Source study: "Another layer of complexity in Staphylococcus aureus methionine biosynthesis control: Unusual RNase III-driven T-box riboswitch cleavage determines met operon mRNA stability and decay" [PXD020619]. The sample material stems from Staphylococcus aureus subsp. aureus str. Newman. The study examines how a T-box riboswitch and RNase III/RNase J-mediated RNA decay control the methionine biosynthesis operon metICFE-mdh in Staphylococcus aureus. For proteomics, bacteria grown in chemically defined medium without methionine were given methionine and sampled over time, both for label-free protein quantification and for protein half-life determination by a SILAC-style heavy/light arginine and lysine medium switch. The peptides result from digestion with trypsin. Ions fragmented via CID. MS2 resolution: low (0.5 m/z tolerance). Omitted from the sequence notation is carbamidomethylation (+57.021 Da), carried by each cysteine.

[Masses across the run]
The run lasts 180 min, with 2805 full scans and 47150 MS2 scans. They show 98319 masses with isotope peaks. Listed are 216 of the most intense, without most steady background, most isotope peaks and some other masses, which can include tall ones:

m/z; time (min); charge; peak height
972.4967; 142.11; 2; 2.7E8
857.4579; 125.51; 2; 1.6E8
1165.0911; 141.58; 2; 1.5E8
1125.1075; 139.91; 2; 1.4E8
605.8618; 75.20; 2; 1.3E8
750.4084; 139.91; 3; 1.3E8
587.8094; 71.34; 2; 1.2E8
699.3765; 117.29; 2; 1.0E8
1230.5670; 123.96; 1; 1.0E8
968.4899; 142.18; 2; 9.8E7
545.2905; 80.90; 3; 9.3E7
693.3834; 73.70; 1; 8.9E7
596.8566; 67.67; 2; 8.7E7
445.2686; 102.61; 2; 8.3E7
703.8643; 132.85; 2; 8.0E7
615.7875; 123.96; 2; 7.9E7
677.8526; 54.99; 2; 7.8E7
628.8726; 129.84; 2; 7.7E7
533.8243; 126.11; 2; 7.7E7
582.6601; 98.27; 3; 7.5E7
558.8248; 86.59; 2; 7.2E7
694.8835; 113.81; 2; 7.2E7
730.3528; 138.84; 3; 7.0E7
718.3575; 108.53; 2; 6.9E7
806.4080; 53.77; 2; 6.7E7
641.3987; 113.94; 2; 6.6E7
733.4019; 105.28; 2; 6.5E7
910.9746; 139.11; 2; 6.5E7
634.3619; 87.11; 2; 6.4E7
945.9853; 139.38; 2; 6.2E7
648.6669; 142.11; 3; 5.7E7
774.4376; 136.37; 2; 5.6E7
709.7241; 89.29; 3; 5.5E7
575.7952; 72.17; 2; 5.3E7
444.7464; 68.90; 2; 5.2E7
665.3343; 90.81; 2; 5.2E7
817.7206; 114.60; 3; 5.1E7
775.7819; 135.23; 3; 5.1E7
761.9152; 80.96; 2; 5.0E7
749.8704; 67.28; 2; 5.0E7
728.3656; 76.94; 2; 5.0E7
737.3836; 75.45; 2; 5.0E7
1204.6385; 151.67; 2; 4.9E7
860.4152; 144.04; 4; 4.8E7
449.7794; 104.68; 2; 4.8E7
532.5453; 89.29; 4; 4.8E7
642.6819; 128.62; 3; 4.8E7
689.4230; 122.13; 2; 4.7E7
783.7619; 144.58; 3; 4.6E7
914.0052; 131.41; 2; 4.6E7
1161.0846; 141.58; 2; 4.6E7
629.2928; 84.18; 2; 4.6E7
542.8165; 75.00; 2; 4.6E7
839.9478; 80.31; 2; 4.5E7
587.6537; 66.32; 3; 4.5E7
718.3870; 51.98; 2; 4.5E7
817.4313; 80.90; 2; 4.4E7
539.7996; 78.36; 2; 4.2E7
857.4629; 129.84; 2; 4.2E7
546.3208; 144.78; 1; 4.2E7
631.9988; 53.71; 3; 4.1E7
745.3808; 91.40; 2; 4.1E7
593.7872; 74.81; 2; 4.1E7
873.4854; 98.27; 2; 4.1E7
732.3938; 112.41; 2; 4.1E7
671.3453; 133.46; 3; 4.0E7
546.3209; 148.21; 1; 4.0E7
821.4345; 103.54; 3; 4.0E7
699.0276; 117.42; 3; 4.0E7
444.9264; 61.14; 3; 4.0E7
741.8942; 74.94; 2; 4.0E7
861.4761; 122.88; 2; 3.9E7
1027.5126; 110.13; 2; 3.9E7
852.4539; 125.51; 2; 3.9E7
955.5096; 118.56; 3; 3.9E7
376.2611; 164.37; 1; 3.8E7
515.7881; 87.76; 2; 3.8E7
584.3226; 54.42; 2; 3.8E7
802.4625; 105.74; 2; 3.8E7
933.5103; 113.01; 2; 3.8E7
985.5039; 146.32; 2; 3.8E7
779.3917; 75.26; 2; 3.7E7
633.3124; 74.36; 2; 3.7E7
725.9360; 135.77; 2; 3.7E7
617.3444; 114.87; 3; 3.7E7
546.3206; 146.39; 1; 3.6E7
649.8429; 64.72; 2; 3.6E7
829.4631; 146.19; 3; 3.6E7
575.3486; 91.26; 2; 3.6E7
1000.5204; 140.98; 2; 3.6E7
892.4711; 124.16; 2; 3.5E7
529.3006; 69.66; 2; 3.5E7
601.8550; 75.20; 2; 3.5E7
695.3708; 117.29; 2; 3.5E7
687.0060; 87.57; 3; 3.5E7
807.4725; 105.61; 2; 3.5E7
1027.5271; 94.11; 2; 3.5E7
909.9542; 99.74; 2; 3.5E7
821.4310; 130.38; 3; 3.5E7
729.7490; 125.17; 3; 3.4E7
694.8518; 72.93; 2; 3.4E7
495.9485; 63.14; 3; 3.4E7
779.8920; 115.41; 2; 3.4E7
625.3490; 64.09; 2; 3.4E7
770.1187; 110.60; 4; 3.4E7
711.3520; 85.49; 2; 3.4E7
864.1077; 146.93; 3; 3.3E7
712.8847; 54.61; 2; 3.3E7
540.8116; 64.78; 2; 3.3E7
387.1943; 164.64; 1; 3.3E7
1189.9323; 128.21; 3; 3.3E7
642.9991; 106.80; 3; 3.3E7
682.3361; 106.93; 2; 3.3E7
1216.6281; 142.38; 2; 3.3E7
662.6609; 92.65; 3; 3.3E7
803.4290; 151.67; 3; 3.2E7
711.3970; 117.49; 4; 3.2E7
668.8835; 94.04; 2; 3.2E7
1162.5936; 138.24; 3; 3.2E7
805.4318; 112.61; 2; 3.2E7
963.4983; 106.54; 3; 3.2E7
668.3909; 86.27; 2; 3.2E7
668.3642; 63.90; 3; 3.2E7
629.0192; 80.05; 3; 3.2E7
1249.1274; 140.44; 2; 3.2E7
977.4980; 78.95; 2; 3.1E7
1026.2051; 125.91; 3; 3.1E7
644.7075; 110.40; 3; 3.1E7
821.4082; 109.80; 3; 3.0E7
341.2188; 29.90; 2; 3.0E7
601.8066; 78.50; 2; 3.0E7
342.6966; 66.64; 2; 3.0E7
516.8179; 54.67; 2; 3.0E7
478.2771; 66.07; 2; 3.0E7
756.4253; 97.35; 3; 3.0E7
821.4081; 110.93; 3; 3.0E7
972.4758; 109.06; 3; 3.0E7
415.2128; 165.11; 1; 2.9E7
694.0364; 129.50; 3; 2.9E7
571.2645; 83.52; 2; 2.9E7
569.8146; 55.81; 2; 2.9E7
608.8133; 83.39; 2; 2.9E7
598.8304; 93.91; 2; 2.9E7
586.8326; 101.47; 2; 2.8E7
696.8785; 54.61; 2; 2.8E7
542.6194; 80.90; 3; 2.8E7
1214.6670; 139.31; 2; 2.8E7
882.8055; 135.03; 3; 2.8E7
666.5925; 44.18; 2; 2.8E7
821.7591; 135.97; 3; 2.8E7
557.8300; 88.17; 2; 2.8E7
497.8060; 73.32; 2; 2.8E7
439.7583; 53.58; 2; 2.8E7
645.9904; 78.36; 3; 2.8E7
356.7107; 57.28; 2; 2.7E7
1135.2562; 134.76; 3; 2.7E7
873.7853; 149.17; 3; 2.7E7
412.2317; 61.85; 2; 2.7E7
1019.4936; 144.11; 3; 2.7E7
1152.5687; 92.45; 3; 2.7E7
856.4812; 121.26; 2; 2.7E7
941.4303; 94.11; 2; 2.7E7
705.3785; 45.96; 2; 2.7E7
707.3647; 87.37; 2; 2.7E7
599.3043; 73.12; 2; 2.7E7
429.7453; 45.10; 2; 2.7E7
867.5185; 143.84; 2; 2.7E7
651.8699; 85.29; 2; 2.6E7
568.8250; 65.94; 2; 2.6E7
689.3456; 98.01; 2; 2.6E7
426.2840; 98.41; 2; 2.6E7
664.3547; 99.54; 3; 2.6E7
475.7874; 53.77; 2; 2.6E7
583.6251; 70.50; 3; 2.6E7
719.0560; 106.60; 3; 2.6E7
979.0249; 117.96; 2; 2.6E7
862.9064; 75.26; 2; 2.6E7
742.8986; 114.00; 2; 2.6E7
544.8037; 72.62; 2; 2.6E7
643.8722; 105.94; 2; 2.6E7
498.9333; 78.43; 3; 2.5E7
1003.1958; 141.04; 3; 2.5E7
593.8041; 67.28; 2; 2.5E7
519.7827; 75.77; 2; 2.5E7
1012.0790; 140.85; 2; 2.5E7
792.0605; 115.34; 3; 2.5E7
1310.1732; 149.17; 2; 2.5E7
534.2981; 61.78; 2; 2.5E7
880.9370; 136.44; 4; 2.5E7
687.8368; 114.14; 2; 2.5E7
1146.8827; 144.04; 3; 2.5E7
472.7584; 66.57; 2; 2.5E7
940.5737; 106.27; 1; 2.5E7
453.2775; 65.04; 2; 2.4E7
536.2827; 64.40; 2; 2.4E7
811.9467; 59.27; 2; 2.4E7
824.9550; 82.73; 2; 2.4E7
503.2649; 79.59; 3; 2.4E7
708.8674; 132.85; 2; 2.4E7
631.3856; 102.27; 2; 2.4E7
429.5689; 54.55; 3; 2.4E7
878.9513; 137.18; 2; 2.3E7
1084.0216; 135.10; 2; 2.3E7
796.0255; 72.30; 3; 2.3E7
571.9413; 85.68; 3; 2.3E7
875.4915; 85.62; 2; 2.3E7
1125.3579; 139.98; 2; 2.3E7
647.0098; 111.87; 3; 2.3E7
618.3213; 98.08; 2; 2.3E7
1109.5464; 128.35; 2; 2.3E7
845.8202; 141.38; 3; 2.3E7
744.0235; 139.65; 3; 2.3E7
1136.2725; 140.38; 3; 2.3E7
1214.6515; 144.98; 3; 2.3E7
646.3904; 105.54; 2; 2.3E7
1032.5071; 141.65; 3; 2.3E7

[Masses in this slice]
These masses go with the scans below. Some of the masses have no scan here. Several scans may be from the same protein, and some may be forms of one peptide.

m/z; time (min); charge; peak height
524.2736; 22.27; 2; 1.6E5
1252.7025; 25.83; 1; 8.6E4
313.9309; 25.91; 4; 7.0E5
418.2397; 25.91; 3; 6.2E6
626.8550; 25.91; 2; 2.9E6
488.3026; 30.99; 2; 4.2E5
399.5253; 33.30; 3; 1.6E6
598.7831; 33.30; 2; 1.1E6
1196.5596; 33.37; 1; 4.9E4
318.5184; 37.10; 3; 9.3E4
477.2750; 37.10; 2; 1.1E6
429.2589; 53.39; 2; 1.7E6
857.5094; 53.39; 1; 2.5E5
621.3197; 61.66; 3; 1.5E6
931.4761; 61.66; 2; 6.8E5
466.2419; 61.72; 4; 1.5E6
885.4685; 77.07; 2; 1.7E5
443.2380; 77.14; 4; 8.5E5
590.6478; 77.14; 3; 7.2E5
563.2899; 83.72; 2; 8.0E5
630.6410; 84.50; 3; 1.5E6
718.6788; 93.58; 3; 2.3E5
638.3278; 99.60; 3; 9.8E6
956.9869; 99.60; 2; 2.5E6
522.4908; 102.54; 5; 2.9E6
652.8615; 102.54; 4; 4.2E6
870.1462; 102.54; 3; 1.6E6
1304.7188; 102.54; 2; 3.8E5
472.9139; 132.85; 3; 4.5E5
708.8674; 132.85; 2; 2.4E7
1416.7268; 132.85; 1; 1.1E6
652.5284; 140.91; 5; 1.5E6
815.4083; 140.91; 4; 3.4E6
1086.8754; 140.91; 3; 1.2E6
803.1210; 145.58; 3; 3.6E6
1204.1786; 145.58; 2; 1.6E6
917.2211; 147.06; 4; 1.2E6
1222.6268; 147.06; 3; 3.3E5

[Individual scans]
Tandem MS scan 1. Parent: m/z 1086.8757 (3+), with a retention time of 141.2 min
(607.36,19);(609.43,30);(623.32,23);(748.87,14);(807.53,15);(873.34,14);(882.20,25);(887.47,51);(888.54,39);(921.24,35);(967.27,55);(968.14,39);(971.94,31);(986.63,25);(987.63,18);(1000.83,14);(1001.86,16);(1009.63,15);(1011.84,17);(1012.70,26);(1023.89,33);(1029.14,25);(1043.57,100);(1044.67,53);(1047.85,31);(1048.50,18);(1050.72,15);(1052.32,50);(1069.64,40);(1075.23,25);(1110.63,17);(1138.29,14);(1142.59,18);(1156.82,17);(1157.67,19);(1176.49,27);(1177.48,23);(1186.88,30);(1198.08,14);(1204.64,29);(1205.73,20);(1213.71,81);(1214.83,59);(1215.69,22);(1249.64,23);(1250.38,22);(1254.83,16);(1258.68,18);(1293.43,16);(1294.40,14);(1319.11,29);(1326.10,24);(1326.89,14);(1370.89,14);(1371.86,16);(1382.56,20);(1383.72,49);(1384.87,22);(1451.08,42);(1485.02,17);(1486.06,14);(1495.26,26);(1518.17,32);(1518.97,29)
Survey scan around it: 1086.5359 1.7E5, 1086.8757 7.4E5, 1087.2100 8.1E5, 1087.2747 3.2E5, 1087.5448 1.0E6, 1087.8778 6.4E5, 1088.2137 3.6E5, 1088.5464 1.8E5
Putative peptide: SHGDLIKDFEDINYDLGIGLGVYDIHSPR
Certainty: 99%
Fragment annotation:
  609.43 y5
  887.47 y7
  986.63 y8
  1043.57 y9
  1213.71 y11
  607.36 y11^2
  1383.72 y13
  748.87 y14^2
  1001.86 y18^2
  1254.83 y22^2
  1518.17 y27^2
  623.32 b6
  1142.59 b10
  882.20 b15^2
  967.27 b17^2
  1023.89 b18^2
  1052.32 b19^2
  1186.88 b22^2
  1382.56 b25^2
  1451.08 b26^2
  987.63 y8+i
  1044.67 y9+i
  1214.83 y11+i
  1384.87 y13+i

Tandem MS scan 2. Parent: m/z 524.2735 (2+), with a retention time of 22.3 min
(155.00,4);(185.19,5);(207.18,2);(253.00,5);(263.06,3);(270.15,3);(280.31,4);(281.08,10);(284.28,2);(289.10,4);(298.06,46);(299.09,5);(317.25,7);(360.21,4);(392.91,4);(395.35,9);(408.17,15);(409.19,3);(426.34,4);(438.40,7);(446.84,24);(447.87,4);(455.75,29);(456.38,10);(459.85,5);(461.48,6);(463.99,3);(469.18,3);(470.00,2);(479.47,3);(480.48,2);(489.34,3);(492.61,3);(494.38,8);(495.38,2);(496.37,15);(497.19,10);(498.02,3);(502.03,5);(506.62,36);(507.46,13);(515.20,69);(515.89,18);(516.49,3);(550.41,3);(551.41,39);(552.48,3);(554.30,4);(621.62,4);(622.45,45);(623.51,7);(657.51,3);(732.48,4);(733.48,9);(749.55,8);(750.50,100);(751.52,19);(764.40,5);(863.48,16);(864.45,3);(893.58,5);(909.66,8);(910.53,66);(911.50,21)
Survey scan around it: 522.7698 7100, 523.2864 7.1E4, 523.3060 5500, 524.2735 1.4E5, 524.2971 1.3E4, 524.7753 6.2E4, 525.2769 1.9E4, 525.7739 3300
Putative peptide: HCQAGPLVR[Label:13C(6)15N(4)]
Certainty: 99%
Fragment annotation:
  185.19 y1
  284.28 y2
  494.38 y4
  551.41 y5
  622.45 y6
  750.50 y7
  910.53 y8
  455.75 y8^2
  298.06 b2
  426.34 b3
  554.30 b5
  764.40 b7
  863.48 b8
  732.48 y7-18
  733.48 y7-17
  893.58 y8-17
  281.08 b2-17
  408.17 b3-18
  270.15 a2
  515.20 prec-18^2
  495.38 y4+i
  552.48 y5+i
  623.51 y6+i
  751.52 y7+i
  864.45 b8+i
  911.50 y8+i

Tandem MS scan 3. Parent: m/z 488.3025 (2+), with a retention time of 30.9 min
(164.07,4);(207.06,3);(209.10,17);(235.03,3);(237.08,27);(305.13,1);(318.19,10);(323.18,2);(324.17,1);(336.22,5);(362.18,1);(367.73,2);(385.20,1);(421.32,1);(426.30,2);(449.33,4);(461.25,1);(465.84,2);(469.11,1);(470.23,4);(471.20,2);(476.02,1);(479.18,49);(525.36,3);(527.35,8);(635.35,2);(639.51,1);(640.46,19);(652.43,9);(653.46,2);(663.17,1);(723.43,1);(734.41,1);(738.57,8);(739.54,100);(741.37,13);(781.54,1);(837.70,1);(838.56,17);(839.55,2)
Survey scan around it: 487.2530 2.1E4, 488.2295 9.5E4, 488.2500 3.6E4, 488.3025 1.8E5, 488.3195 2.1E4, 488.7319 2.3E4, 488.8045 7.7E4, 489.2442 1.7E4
Putative peptide: HVVITAVAR[Label:13C(6)15N(4)]
Certainty: 99%
Fragment annotation:
  426.30 y4
  527.35 y5
  640.46 y6
  739.54 y7
  838.56 y8
  237.08 b2
  336.22 b3
  449.33 b4
  318.19 b3-18
  209.10 a2
  479.18 prec-18^2
  839.55 y8+i

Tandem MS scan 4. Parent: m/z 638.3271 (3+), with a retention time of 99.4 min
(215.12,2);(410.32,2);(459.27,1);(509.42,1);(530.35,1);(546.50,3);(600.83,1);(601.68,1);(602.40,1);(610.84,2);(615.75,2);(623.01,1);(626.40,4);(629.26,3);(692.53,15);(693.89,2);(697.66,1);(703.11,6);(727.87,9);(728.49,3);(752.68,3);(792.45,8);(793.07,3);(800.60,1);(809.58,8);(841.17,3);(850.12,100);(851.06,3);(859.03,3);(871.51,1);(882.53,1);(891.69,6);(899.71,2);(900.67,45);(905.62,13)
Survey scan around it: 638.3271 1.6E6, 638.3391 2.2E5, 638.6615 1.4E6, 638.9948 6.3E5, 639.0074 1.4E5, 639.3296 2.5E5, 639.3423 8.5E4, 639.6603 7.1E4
Putative peptide: ITDEAYETFLKNEIAR
Certainty: 99%
Fragment annotation:
  546.50 y9^2
  610.84 y10^2
  692.53 y11^2
  727.87 y12^2
  792.45 y13^2
  850.12 y14^2
  900.67 y15^2
  215.12 b2

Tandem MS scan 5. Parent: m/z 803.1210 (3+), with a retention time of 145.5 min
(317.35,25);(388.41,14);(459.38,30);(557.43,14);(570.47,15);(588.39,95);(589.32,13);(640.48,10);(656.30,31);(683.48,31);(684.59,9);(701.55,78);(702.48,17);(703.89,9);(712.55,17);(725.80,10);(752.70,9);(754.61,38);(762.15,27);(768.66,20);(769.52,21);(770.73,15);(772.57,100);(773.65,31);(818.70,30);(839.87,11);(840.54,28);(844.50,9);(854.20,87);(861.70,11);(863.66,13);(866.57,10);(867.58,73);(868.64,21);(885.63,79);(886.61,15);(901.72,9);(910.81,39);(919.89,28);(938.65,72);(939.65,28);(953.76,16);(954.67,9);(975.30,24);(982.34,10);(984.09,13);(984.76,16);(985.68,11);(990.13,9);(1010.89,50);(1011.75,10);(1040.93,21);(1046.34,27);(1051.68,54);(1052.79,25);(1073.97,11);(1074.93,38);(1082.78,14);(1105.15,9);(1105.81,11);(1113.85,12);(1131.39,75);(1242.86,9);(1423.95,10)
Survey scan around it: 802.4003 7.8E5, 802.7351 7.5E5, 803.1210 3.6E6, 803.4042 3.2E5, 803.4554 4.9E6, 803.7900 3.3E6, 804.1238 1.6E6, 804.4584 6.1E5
Putative peptide: VVQDQIALAINEEVLALEAAGIK
Certainty: 99%
Fragment annotation:
  317.35 y3
  388.41 y4
  459.38 y5
  588.39 y6
  701.55 y7
  772.57 y8
  885.63 y9
  984.76 y10
  1113.85 y11
  557.43 y11^2
  1242.86 y12
  919.89 y18^2
  1105.15 y21^2
  683.48 b6
  754.61 b7
  867.58 b8
  938.65 b9
  1051.68 b10
  1423.95 b13
  712.55 b13^2
  854.20 b16^2
  910.81 b17^2
  1010.89 b19^2
  1046.34 b20^2
  1074.93 b21^2
  1131.39 b22^2
  901.72 b17-18^2
  570.47 b5 or y6-18
  762.15 b14^2 or y15-18^2
  818.70 b15^2 or y16-18^2
  589.32 y6+i
  684.59 b6+i
  702.48 y7+i
  773.65 y8+i
  886.61 y9+i
  939.65 b9+i
  985.68 y10+i
  1052.79 b10+i

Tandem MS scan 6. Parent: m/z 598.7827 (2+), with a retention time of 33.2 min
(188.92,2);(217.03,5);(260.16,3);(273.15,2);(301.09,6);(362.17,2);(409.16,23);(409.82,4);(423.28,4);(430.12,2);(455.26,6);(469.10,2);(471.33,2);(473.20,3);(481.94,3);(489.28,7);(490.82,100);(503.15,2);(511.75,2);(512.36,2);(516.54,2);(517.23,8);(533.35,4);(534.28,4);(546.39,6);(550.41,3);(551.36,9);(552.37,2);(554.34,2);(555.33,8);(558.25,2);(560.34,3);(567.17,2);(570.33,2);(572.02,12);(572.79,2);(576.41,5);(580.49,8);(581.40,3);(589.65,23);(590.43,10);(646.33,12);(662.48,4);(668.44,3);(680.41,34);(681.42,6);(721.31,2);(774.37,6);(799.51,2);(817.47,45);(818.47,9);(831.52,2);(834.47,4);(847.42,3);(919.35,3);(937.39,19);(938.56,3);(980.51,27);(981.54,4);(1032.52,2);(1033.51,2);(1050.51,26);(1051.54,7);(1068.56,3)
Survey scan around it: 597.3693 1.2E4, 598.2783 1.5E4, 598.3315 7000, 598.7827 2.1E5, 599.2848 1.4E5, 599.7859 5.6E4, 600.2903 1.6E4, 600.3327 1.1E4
Putative peptide: SEYHEQYLK
Certainty: 99%
Fragment annotation:
  260.16 y2
  423.28 y3
  551.36 y4
  680.41 y5
  817.47 y6
  409.16 y6^2
  980.51 y7
  490.82 y7^2
  555.33 y8^2
  217.03 b2
  517.23 b4
  646.33 b5
  774.37 b6
  937.39 b7
  1050.51 b8
  533.35 y4-18
  534.28 y4-17
  662.48 y5-18
  362.17 b3-18
  919.35 b7-18
  1032.52 b8-18
  489.28 a4
  589.65 prec-18^2
  552.37 y4+i
  681.42 y5+i
  818.47 y6+i
  938.56 b7+i
  981.54 y7+i
  1051.54 b8+i

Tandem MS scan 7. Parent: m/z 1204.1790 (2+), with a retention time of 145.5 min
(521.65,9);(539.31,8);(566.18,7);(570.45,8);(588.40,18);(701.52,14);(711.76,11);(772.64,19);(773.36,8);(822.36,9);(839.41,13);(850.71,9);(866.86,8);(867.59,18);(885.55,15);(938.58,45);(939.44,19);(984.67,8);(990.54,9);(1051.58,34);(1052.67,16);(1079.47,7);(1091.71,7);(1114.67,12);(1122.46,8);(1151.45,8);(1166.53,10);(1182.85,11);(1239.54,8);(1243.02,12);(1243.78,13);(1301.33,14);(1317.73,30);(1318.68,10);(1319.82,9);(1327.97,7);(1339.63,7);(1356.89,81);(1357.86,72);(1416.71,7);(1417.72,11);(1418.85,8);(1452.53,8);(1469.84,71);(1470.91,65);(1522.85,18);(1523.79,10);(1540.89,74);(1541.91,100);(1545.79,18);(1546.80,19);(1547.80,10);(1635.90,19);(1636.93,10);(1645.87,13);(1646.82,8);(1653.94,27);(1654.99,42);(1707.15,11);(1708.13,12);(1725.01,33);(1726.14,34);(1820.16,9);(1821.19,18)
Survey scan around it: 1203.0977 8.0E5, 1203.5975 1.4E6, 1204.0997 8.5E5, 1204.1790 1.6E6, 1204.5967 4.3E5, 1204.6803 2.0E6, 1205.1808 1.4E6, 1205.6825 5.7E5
Same neutral mass as scan 5, in a different charge state and at about the same time. The peaks in common include scan 5's b9, b10, y6, y7, y8, y9 and y10.
Putative peptide: VVQDQIALAINEEVLALEAAGIK
Certainty: 99%
Fragment annotation:
  588.40 y6
  701.52 y7
  772.64 y8
  885.55 y9
  984.67 y10
  1356.89 y13
  1469.84 y14
  1540.89 y15
  1653.94 y16
  1725.01 y17
  938.58 b9
  1051.58 b10
  1522.85 b14
  1635.90 b15
  1339.63 y13-17
  867.59 b8 or y9-18
  1820.16 b17 or y18-18
  939.44 b9+i
  1052.67 b10+i
  1357.86 y13+i
  1470.91 y14+i
  1523.79 b14+i
  1726.14 y17+i

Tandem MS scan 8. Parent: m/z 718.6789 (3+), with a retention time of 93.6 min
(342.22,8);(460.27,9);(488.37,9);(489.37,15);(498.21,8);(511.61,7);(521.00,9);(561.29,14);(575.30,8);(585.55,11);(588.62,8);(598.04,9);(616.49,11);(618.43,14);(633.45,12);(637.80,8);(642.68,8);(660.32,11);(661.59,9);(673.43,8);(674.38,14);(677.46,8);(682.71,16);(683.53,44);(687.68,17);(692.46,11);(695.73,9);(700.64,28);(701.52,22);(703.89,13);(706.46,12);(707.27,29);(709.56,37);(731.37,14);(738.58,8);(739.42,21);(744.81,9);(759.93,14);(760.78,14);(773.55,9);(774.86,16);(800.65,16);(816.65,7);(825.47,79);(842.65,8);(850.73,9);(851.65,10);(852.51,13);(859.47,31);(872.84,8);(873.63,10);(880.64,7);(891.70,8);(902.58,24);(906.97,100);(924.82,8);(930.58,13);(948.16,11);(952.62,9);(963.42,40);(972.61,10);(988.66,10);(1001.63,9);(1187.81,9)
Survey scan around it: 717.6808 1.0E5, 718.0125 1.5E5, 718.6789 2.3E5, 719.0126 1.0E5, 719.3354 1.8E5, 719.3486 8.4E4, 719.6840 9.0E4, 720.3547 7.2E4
Putative peptide: NNLYTAGQCTWYVFDK[Label:13C(6)15N(2)]R[Label:13C(6)15N(4)]
Certainty: 90%
Fragment annotation:
  739.42 y11^2
  774.86 y12^2
  825.47 y13^2
  906.97 y14^2
  963.42 y15^2
  642.68 y15^3
  342.22 b3
  677.46 b6
  816.65 y13-18^2
  660.32 b6-17

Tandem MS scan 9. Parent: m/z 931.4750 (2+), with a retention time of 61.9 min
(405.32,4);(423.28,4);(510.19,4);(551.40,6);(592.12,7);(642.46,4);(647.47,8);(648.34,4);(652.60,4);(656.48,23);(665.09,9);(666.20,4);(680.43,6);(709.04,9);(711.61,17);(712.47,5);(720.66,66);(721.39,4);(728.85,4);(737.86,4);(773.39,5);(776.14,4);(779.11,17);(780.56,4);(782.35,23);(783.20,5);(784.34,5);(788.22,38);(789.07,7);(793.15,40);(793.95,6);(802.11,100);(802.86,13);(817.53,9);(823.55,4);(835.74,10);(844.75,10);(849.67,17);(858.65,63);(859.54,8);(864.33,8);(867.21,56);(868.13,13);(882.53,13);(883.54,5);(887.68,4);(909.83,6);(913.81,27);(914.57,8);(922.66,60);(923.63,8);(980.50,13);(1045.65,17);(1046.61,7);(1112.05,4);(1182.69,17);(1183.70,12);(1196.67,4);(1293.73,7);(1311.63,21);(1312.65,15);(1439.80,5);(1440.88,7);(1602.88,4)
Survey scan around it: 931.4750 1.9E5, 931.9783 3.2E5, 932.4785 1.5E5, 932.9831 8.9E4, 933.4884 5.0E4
Relative to scan 6, this peptide measures about 665.38 Da heavier. The peaks in common include scan 6's y3, y4, y5, y6 and y7. Shifted by that mass: that scan's b2 to 882.53 (b8 here), b4 to 1182.69 (b10 here), b5 to 1311.63 (b11 here), b6 to 1439.80 (b12 here), b7 to 1602.88 (b13 here).
Putative peptide: EGLPLRSEYHEQYLK
Certainty: 99%
Fragment annotation:
  423.28 y3
  551.40 y4
  680.43 y5
  817.53 y6
  980.50 y7
  1196.67 y9
  782.35 y12^2
  867.21 y14^2
  882.53 b8
  1045.65 b9
  1182.69 b10
  1311.63 b11
  656.48 b11^2
  1439.80 b12
  720.66 b12^2
  1602.88 b13
  802.11 b13^2
  858.65 b14^2
  405.32 y3-18
  1293.73 b11-18
  793.15 b13-18^2
  922.66 prec-18^2
  883.54 b8+i
  1046.61 b9+i
  1183.70 b10+i
  1312.65 b11+i

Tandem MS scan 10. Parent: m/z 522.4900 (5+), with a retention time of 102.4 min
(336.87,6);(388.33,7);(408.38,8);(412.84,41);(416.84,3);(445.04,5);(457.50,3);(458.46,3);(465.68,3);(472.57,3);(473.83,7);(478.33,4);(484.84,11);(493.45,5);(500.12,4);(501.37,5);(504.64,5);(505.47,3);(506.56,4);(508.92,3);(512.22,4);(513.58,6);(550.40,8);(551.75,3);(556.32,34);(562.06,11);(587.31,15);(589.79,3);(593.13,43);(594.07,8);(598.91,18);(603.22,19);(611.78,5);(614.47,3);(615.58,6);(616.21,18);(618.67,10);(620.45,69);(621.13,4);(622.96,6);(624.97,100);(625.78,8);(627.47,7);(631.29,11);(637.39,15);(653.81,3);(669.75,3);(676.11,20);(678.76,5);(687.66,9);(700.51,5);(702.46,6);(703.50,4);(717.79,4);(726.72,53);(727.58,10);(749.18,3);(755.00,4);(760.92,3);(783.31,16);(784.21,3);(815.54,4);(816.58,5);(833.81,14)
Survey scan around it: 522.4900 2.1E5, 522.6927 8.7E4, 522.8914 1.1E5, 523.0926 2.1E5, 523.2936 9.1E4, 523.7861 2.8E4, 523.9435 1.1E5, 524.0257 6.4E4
Putative peptide: ISKEELDQTLTDLHKENLLLQK
Certainty: 99%
Fragment annotation:
  388.33 y3
  501.37 y4
  614.47 y5
  562.06 y9^2
  618.67 y10^2
  676.11 y11^2
  726.72 y12^2
  484.84 y12^3
  783.31 y13^2
  833.81 y14^2
  556.32 y14^3
  598.91 y15^3
  637.39 y16^3
  587.31 b5
  700.51 b6
  408.38 b7^2
  687.66 b12^2

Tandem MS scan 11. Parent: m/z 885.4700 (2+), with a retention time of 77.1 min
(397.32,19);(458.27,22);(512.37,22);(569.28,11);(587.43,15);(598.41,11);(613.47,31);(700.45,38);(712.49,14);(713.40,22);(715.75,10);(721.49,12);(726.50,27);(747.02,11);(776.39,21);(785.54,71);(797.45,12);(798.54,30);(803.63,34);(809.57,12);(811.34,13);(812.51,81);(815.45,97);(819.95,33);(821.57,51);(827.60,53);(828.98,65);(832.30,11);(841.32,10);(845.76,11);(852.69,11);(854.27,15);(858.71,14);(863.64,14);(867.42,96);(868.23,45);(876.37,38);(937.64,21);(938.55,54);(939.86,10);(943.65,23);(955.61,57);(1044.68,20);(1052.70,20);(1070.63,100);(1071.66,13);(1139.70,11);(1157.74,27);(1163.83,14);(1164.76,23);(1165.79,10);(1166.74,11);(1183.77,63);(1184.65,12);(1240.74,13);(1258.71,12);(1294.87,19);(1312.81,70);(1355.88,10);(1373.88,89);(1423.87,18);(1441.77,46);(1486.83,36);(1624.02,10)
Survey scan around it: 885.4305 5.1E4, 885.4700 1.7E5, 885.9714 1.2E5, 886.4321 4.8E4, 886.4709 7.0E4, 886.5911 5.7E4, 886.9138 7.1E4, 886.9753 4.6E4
Putative peptide: ISKEELDQTLTDLHK
Certainty: 99%
Fragment annotation:
  397.32 y3
  512.37 y4
  613.47 y5
  726.50 y6
  827.60 y7
  955.61 y8
  1070.63 y9
  1183.77 y10
  1312.81 y11
  1441.77 y12
  721.49 y12^2
  785.54 y13^2
  828.98 y14^2
  458.27 b4
  587.43 b5
  700.45 b6
  815.45 b7
  943.65 b8
  1044.68 b9
  1157.74 b10
  1258.71 b11
  1373.88 b12
  1486.83 b13
  1624.02 b14
  812.51 b14^2
  809.57 y7-18
  569.28 b5-18
  797.45 b7-18
  798.54 b7-17
  1139.70 b10-18
  1240.74 b11-18
  876.37 prec-18^2
  1071.66 y9+i
  1184.65 y10+i

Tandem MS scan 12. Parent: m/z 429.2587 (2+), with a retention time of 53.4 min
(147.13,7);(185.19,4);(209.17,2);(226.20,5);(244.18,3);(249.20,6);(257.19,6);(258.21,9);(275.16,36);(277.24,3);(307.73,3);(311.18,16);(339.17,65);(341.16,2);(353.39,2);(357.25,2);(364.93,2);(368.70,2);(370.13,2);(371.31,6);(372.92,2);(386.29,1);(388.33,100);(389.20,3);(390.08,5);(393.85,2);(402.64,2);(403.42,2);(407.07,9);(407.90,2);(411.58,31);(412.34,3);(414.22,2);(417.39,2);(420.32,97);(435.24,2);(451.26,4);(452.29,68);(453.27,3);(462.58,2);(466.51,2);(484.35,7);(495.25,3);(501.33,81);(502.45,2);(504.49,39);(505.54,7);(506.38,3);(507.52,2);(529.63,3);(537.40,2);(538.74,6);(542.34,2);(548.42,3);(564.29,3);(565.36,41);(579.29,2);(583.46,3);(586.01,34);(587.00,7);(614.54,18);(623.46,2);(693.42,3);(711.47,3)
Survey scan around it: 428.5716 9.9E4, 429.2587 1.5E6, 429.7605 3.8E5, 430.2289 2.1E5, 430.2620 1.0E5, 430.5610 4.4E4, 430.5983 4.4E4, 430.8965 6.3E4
Relative to scan 10, the neutral mass is about 1750.91 Da lighter. Recurring here: scan 10's y3, y4 and y5.
Putative peptide: ENLLLQK
Certainty: 99%
Fragment annotation:
  147.13 y1
  275.16 y2
  388.33 y3
  501.33 y4
  614.54 y5
  307.73 y5^2
  244.18 b2
  357.25 b3
  583.46 b5
  257.19 y2-18
  258.21 y2-17
  371.31 y3-17
  484.35 y4-17
  339.17 b3-18
  452.29 b4-18
  565.36 b5-18
  693.42 b6-18
  420.32 prec-18^2
  389.20 y3+i
  502.45 y4+i

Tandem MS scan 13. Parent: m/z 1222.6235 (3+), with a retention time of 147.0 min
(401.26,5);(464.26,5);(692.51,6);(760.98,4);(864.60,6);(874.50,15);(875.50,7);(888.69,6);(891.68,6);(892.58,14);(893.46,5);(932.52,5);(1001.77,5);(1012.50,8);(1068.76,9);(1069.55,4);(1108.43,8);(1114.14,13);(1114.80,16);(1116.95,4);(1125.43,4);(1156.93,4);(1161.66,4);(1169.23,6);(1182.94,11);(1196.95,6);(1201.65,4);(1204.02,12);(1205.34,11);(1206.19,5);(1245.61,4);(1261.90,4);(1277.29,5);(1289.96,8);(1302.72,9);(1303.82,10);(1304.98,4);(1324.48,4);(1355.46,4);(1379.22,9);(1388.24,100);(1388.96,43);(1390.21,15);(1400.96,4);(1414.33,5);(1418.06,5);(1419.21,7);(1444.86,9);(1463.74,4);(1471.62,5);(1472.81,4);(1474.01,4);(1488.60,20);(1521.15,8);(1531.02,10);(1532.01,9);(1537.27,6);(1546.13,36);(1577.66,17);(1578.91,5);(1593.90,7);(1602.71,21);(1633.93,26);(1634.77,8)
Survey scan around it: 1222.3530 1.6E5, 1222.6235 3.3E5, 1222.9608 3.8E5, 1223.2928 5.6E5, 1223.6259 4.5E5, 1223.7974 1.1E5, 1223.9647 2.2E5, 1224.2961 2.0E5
Putative peptide: YYHLDSIPVGDFSLYDHILDTSLLFNIIPER
Certainty: 90%
Fragment annotation:
  401.26 y3
  888.69 y7
  1001.77 y8
  1114.80 y9
  1201.65 y10
  1302.72 y11
  1418.06 y12
  1531.02 y13
  1204.02 y20^2
  1289.96 y22^2
  1114.14 y29^3
  464.26 b3
  692.51 b5
  892.58 b7
  1068.76 b18^2
  1125.43 b19^2
  1182.94 b20^2
  874.50 b7-18
  875.50 b7-18+i
  893.46 b7+i
  1532.01 y13+i

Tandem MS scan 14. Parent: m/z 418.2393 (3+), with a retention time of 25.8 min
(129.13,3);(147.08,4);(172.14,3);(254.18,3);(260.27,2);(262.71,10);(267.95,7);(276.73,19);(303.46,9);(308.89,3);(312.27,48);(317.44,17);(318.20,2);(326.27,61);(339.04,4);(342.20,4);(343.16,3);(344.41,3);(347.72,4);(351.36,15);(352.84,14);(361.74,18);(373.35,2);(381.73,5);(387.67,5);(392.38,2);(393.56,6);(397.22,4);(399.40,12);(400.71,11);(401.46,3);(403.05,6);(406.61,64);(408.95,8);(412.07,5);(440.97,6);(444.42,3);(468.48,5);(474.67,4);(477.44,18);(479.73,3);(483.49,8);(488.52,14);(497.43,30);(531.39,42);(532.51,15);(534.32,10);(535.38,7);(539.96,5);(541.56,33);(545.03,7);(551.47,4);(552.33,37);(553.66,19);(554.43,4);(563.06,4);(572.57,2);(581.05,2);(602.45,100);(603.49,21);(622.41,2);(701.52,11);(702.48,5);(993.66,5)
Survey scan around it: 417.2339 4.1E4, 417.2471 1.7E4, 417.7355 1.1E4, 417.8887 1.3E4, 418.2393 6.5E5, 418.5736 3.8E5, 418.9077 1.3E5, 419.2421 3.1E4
Putative peptide: GNKDHVASALIK
Certainty: 99%
Fragment annotation:
  147.08 y1
  260.27 y2
  373.35 y3
  444.42 y4
  531.39 y5
  602.45 y6
  701.52 y7
  351.36 y7^2
  477.44 y9^2
  541.56 y10^2
  399.40 y11^3
  172.14 b2
  552.33 b5
  276.73 b5^2
  326.27 b6^2
  361.74 b7^2
  440.97 b9^2
  993.66 b10
  497.43 b10^2
  553.66 b11^2
  129.13 y1-18
  397.22 b4-18
  534.32 b5-18
  317.44 b6-18^2
  352.84 b7-18^2
  488.52 b10-18^2
  532.51 y5+i
  603.49 y6+i
  702.48 y7+i

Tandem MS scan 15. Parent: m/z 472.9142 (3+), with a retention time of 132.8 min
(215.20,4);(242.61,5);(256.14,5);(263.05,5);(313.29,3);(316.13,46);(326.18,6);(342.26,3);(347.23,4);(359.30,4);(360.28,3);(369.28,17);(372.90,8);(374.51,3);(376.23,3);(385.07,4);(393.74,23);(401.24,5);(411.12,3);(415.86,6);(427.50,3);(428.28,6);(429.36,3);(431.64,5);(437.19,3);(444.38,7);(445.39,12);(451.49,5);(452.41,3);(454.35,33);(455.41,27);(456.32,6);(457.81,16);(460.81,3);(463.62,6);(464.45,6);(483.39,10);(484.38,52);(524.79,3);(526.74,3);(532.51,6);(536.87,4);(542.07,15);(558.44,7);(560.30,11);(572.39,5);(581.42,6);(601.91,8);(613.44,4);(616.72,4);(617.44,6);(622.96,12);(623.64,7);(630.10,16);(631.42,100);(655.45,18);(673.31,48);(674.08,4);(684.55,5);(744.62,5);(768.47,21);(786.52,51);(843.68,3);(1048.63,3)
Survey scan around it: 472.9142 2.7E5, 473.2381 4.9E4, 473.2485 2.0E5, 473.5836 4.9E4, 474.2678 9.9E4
Putative peptide: TIDDDLLFDIAR[Label:13C(6)15N(4)]
Certainty: 99%
Fragment annotation:
  256.14 y2
  369.28 y3
  484.38 y4
  631.42 y5
  316.13 y5^2
  744.62 y6
  372.90 y6^2
  601.91 y10^2
  215.20 b2
  445.39 b4
  560.30 b5
  673.31 b6
  786.52 b7
  393.74 b7^2
  1048.63 b9
  524.79 b9^2
  581.42 b10^2
  613.44 y5-18
  655.45 b6-18
  768.47 b7-18

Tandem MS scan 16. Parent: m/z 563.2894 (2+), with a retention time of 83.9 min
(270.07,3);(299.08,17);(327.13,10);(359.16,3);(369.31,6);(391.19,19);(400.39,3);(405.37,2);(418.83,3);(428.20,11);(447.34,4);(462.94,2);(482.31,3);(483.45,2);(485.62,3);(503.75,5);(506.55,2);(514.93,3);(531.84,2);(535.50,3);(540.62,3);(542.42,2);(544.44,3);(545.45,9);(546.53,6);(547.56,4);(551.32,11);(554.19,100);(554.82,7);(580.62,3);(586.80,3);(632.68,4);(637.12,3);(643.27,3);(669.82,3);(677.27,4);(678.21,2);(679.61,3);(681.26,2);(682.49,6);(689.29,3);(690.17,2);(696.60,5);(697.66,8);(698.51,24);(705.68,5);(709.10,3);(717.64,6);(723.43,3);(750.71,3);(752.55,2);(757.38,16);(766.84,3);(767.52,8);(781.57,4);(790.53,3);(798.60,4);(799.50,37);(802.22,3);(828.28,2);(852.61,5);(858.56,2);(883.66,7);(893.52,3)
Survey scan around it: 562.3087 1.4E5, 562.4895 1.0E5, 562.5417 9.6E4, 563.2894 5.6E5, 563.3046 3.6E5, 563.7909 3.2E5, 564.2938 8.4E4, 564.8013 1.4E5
Putative peptide: no peptide assigned

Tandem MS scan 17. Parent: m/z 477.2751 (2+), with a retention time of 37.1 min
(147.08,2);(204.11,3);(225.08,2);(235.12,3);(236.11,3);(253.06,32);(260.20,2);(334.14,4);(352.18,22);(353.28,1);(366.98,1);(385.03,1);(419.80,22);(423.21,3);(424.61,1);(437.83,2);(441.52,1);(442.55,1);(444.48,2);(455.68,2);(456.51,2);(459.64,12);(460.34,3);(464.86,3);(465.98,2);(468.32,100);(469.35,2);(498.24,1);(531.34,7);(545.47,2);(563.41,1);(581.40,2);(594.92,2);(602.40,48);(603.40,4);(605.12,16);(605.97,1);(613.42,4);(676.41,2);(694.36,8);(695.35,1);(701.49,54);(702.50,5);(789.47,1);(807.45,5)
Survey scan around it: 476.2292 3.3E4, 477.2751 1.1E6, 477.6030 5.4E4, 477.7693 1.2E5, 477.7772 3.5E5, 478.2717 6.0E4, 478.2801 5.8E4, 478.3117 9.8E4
Compared with scan 14, this peptide measures about 299.16 Da lighter. The peaks in common include scan 14's y2, y5, y6 and y7. Moved by the same mass: that scan's b5 to 253.06 (b2 here), b10 to 694.36 (b7 here).
Putative peptide: DHVASALIK
Certainty: 99%
Fragment annotation:
  260.20 y2
  531.34 y5
  602.40 y6
  701.49 y7
  419.80 y8^2
  253.06 b2
  352.18 b3
  423.21 b4
  694.36 b7
  807.45 b8
  235.12 b2-18
  236.11 b2-17
  334.14 b3-18
  468.32 prec-18^2
  353.28 b3+i
  603.40 y6+i
  695.35 b7+i
  702.50 y7+i

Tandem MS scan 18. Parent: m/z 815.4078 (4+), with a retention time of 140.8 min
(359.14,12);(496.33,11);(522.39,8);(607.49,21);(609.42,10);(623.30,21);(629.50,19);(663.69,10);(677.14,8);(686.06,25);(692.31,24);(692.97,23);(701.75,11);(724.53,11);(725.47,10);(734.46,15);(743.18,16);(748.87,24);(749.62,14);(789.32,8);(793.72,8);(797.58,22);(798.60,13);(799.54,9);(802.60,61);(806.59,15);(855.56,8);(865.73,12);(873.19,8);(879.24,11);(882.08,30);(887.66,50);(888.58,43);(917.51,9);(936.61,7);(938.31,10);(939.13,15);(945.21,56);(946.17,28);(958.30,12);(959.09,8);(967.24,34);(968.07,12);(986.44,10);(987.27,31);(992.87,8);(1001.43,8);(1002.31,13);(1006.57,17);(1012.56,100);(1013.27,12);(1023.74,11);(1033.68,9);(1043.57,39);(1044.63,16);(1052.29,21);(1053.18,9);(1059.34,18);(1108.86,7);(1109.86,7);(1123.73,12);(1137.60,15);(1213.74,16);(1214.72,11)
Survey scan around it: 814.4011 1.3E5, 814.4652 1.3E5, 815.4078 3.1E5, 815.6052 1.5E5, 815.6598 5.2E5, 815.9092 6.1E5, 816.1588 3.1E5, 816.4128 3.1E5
The same neutral mass as scan 1, at another charge and at about the same time. Recurring here: scan 1's y5, y7, y8, y9, y11, y11^2, y14^2 and y18^2.
Putative peptide: SHGDLIKDFEDINYDLGIGLGVYDIHSPR
Certainty: 99%
Fragment annotation:
  359.14 y3
  496.33 y4
  609.42 y5
  724.53 y6
  887.66 y7
  986.44 y8
  1043.57 y9
  522.39 y9^2
  1213.74 y11
  607.49 y11^2
  748.87 y14^2
  806.59 y15^2
  945.21 y17^2
  1001.43 y18^2
  1059.34 y19^2
  1123.73 y20^2
  917.51 y24^3
  1012.56 y27^3
  623.30 b6
  629.50 b11^2
  686.06 b12^2
  743.18 b13^2
  882.08 b15^2
  967.24 b17^2
  1023.74 b18^2
  1052.29 b19^2
  1108.86 b20^2
  1044.63 y9+i
  1214.72 y11+i

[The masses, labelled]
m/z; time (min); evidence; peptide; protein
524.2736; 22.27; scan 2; HCQAGPLVR[Label:13C(6)15N(4)]; lipA
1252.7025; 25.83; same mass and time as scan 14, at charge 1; GNKDHVASALIK; metE
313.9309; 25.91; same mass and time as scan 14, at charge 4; GNKDHVASALIK; metE
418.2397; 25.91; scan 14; GNKDHVASALIK; metE
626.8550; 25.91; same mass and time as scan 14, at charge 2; GNKDHVASALIK; metE
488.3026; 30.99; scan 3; HVVITAVAR[Label:13C(6)15N(4)]; lipA
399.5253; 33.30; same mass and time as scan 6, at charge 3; SEYHEQYLK; metE
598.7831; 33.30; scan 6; SEYHEQYLK; metE
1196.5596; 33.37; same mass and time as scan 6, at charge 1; SEYHEQYLK; metE
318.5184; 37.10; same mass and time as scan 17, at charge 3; DHVASALIK; metE
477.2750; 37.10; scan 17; DHVASALIK; metE
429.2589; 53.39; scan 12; ENLLLQK; metE
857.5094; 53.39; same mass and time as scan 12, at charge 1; ENLLLQK; metE
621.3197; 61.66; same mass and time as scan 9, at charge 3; EGLPLRSEYHEQYLK; metE
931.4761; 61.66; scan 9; EGLPLRSEYHEQYLK; metE
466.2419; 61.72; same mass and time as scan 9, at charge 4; EGLPLRSEYHEQYLK; metE
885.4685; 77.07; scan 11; ISKEELDQTLTDLHK; metE
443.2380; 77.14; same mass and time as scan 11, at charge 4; ISKEELDQTLTDLHK; metE
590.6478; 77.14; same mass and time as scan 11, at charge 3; ISKEELDQTLTDLHK; metE
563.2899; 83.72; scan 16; unknown; -
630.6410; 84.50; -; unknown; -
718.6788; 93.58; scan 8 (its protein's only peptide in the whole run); NNLYTAGQCTWYVFDK[Label:13C(6)15N(2)]R[Label:13C(6)15N(4)]; Staphyloxanthin biosynthesis protein (A0A0H3KDT3) (rests on one peptide)
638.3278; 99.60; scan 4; ITDEAYETFLKNEIAR; metE
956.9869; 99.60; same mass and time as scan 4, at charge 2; ITDEAYETFLKNEIAR; metE
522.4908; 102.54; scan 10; ISKEELDQTLTDLHKENLLLQK; metE
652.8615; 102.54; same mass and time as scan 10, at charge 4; ISKEELDQTLTDLHKENLLLQK; metE
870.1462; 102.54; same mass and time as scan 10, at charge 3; ISKEELDQTLTDLHKENLLLQK; metE
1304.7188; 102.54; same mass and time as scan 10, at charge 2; ISKEELDQTLTDLHKENLLLQK; metE
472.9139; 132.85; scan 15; TIDDDLLFDIAR[Label:13C(6)15N(4)]; metE
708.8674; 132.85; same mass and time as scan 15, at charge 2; TIDDDLLFDIAR[Label:13C(6)15N(4)]; metE
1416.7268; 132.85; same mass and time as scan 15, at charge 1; TIDDDLLFDIAR[Label:13C(6)15N(4)]; metE
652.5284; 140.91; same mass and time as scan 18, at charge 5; SHGDLIKDFEDINYDLGIGLGVYDIHSPR; metE
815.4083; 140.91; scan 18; SHGDLIKDFEDINYDLGIGLGVYDIHSPR; metE
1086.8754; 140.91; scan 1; SHGDLIKDFEDINYDLGIGLGVYDIHSPR; metE
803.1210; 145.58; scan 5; VVQDQIALAINEEVLALEAAGIK; metE
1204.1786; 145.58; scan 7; VVQDQIALAINEEVLALEAAGIK; metE
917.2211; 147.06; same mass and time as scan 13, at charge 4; YYHLDSIPVGDFSLYDHILDTSLLFNIIPER; metE
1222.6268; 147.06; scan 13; YYHLDSIPVGDFSLYDHILDTSLLFNIIPER; metE

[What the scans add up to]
- Scans 1, 4, 5, 6, 7, 9, 10, 11, 12, 13, 14, 15, 17 and 18: 12 peptides of 5-methyltetrahydropteroyltriglutamate--homocysteine methyltransferase (metE, A6QE38). These scans cover residues 32-84, 89-112, 441-456, 561-583, 594-608 and 658-686 of its 742 residues.
- Scans 2 and 3: 2 peptides of Lipoyl synthase (lipA, A6QFD6). These scans cover residues 104-112 and 271-279 of its 305 residues.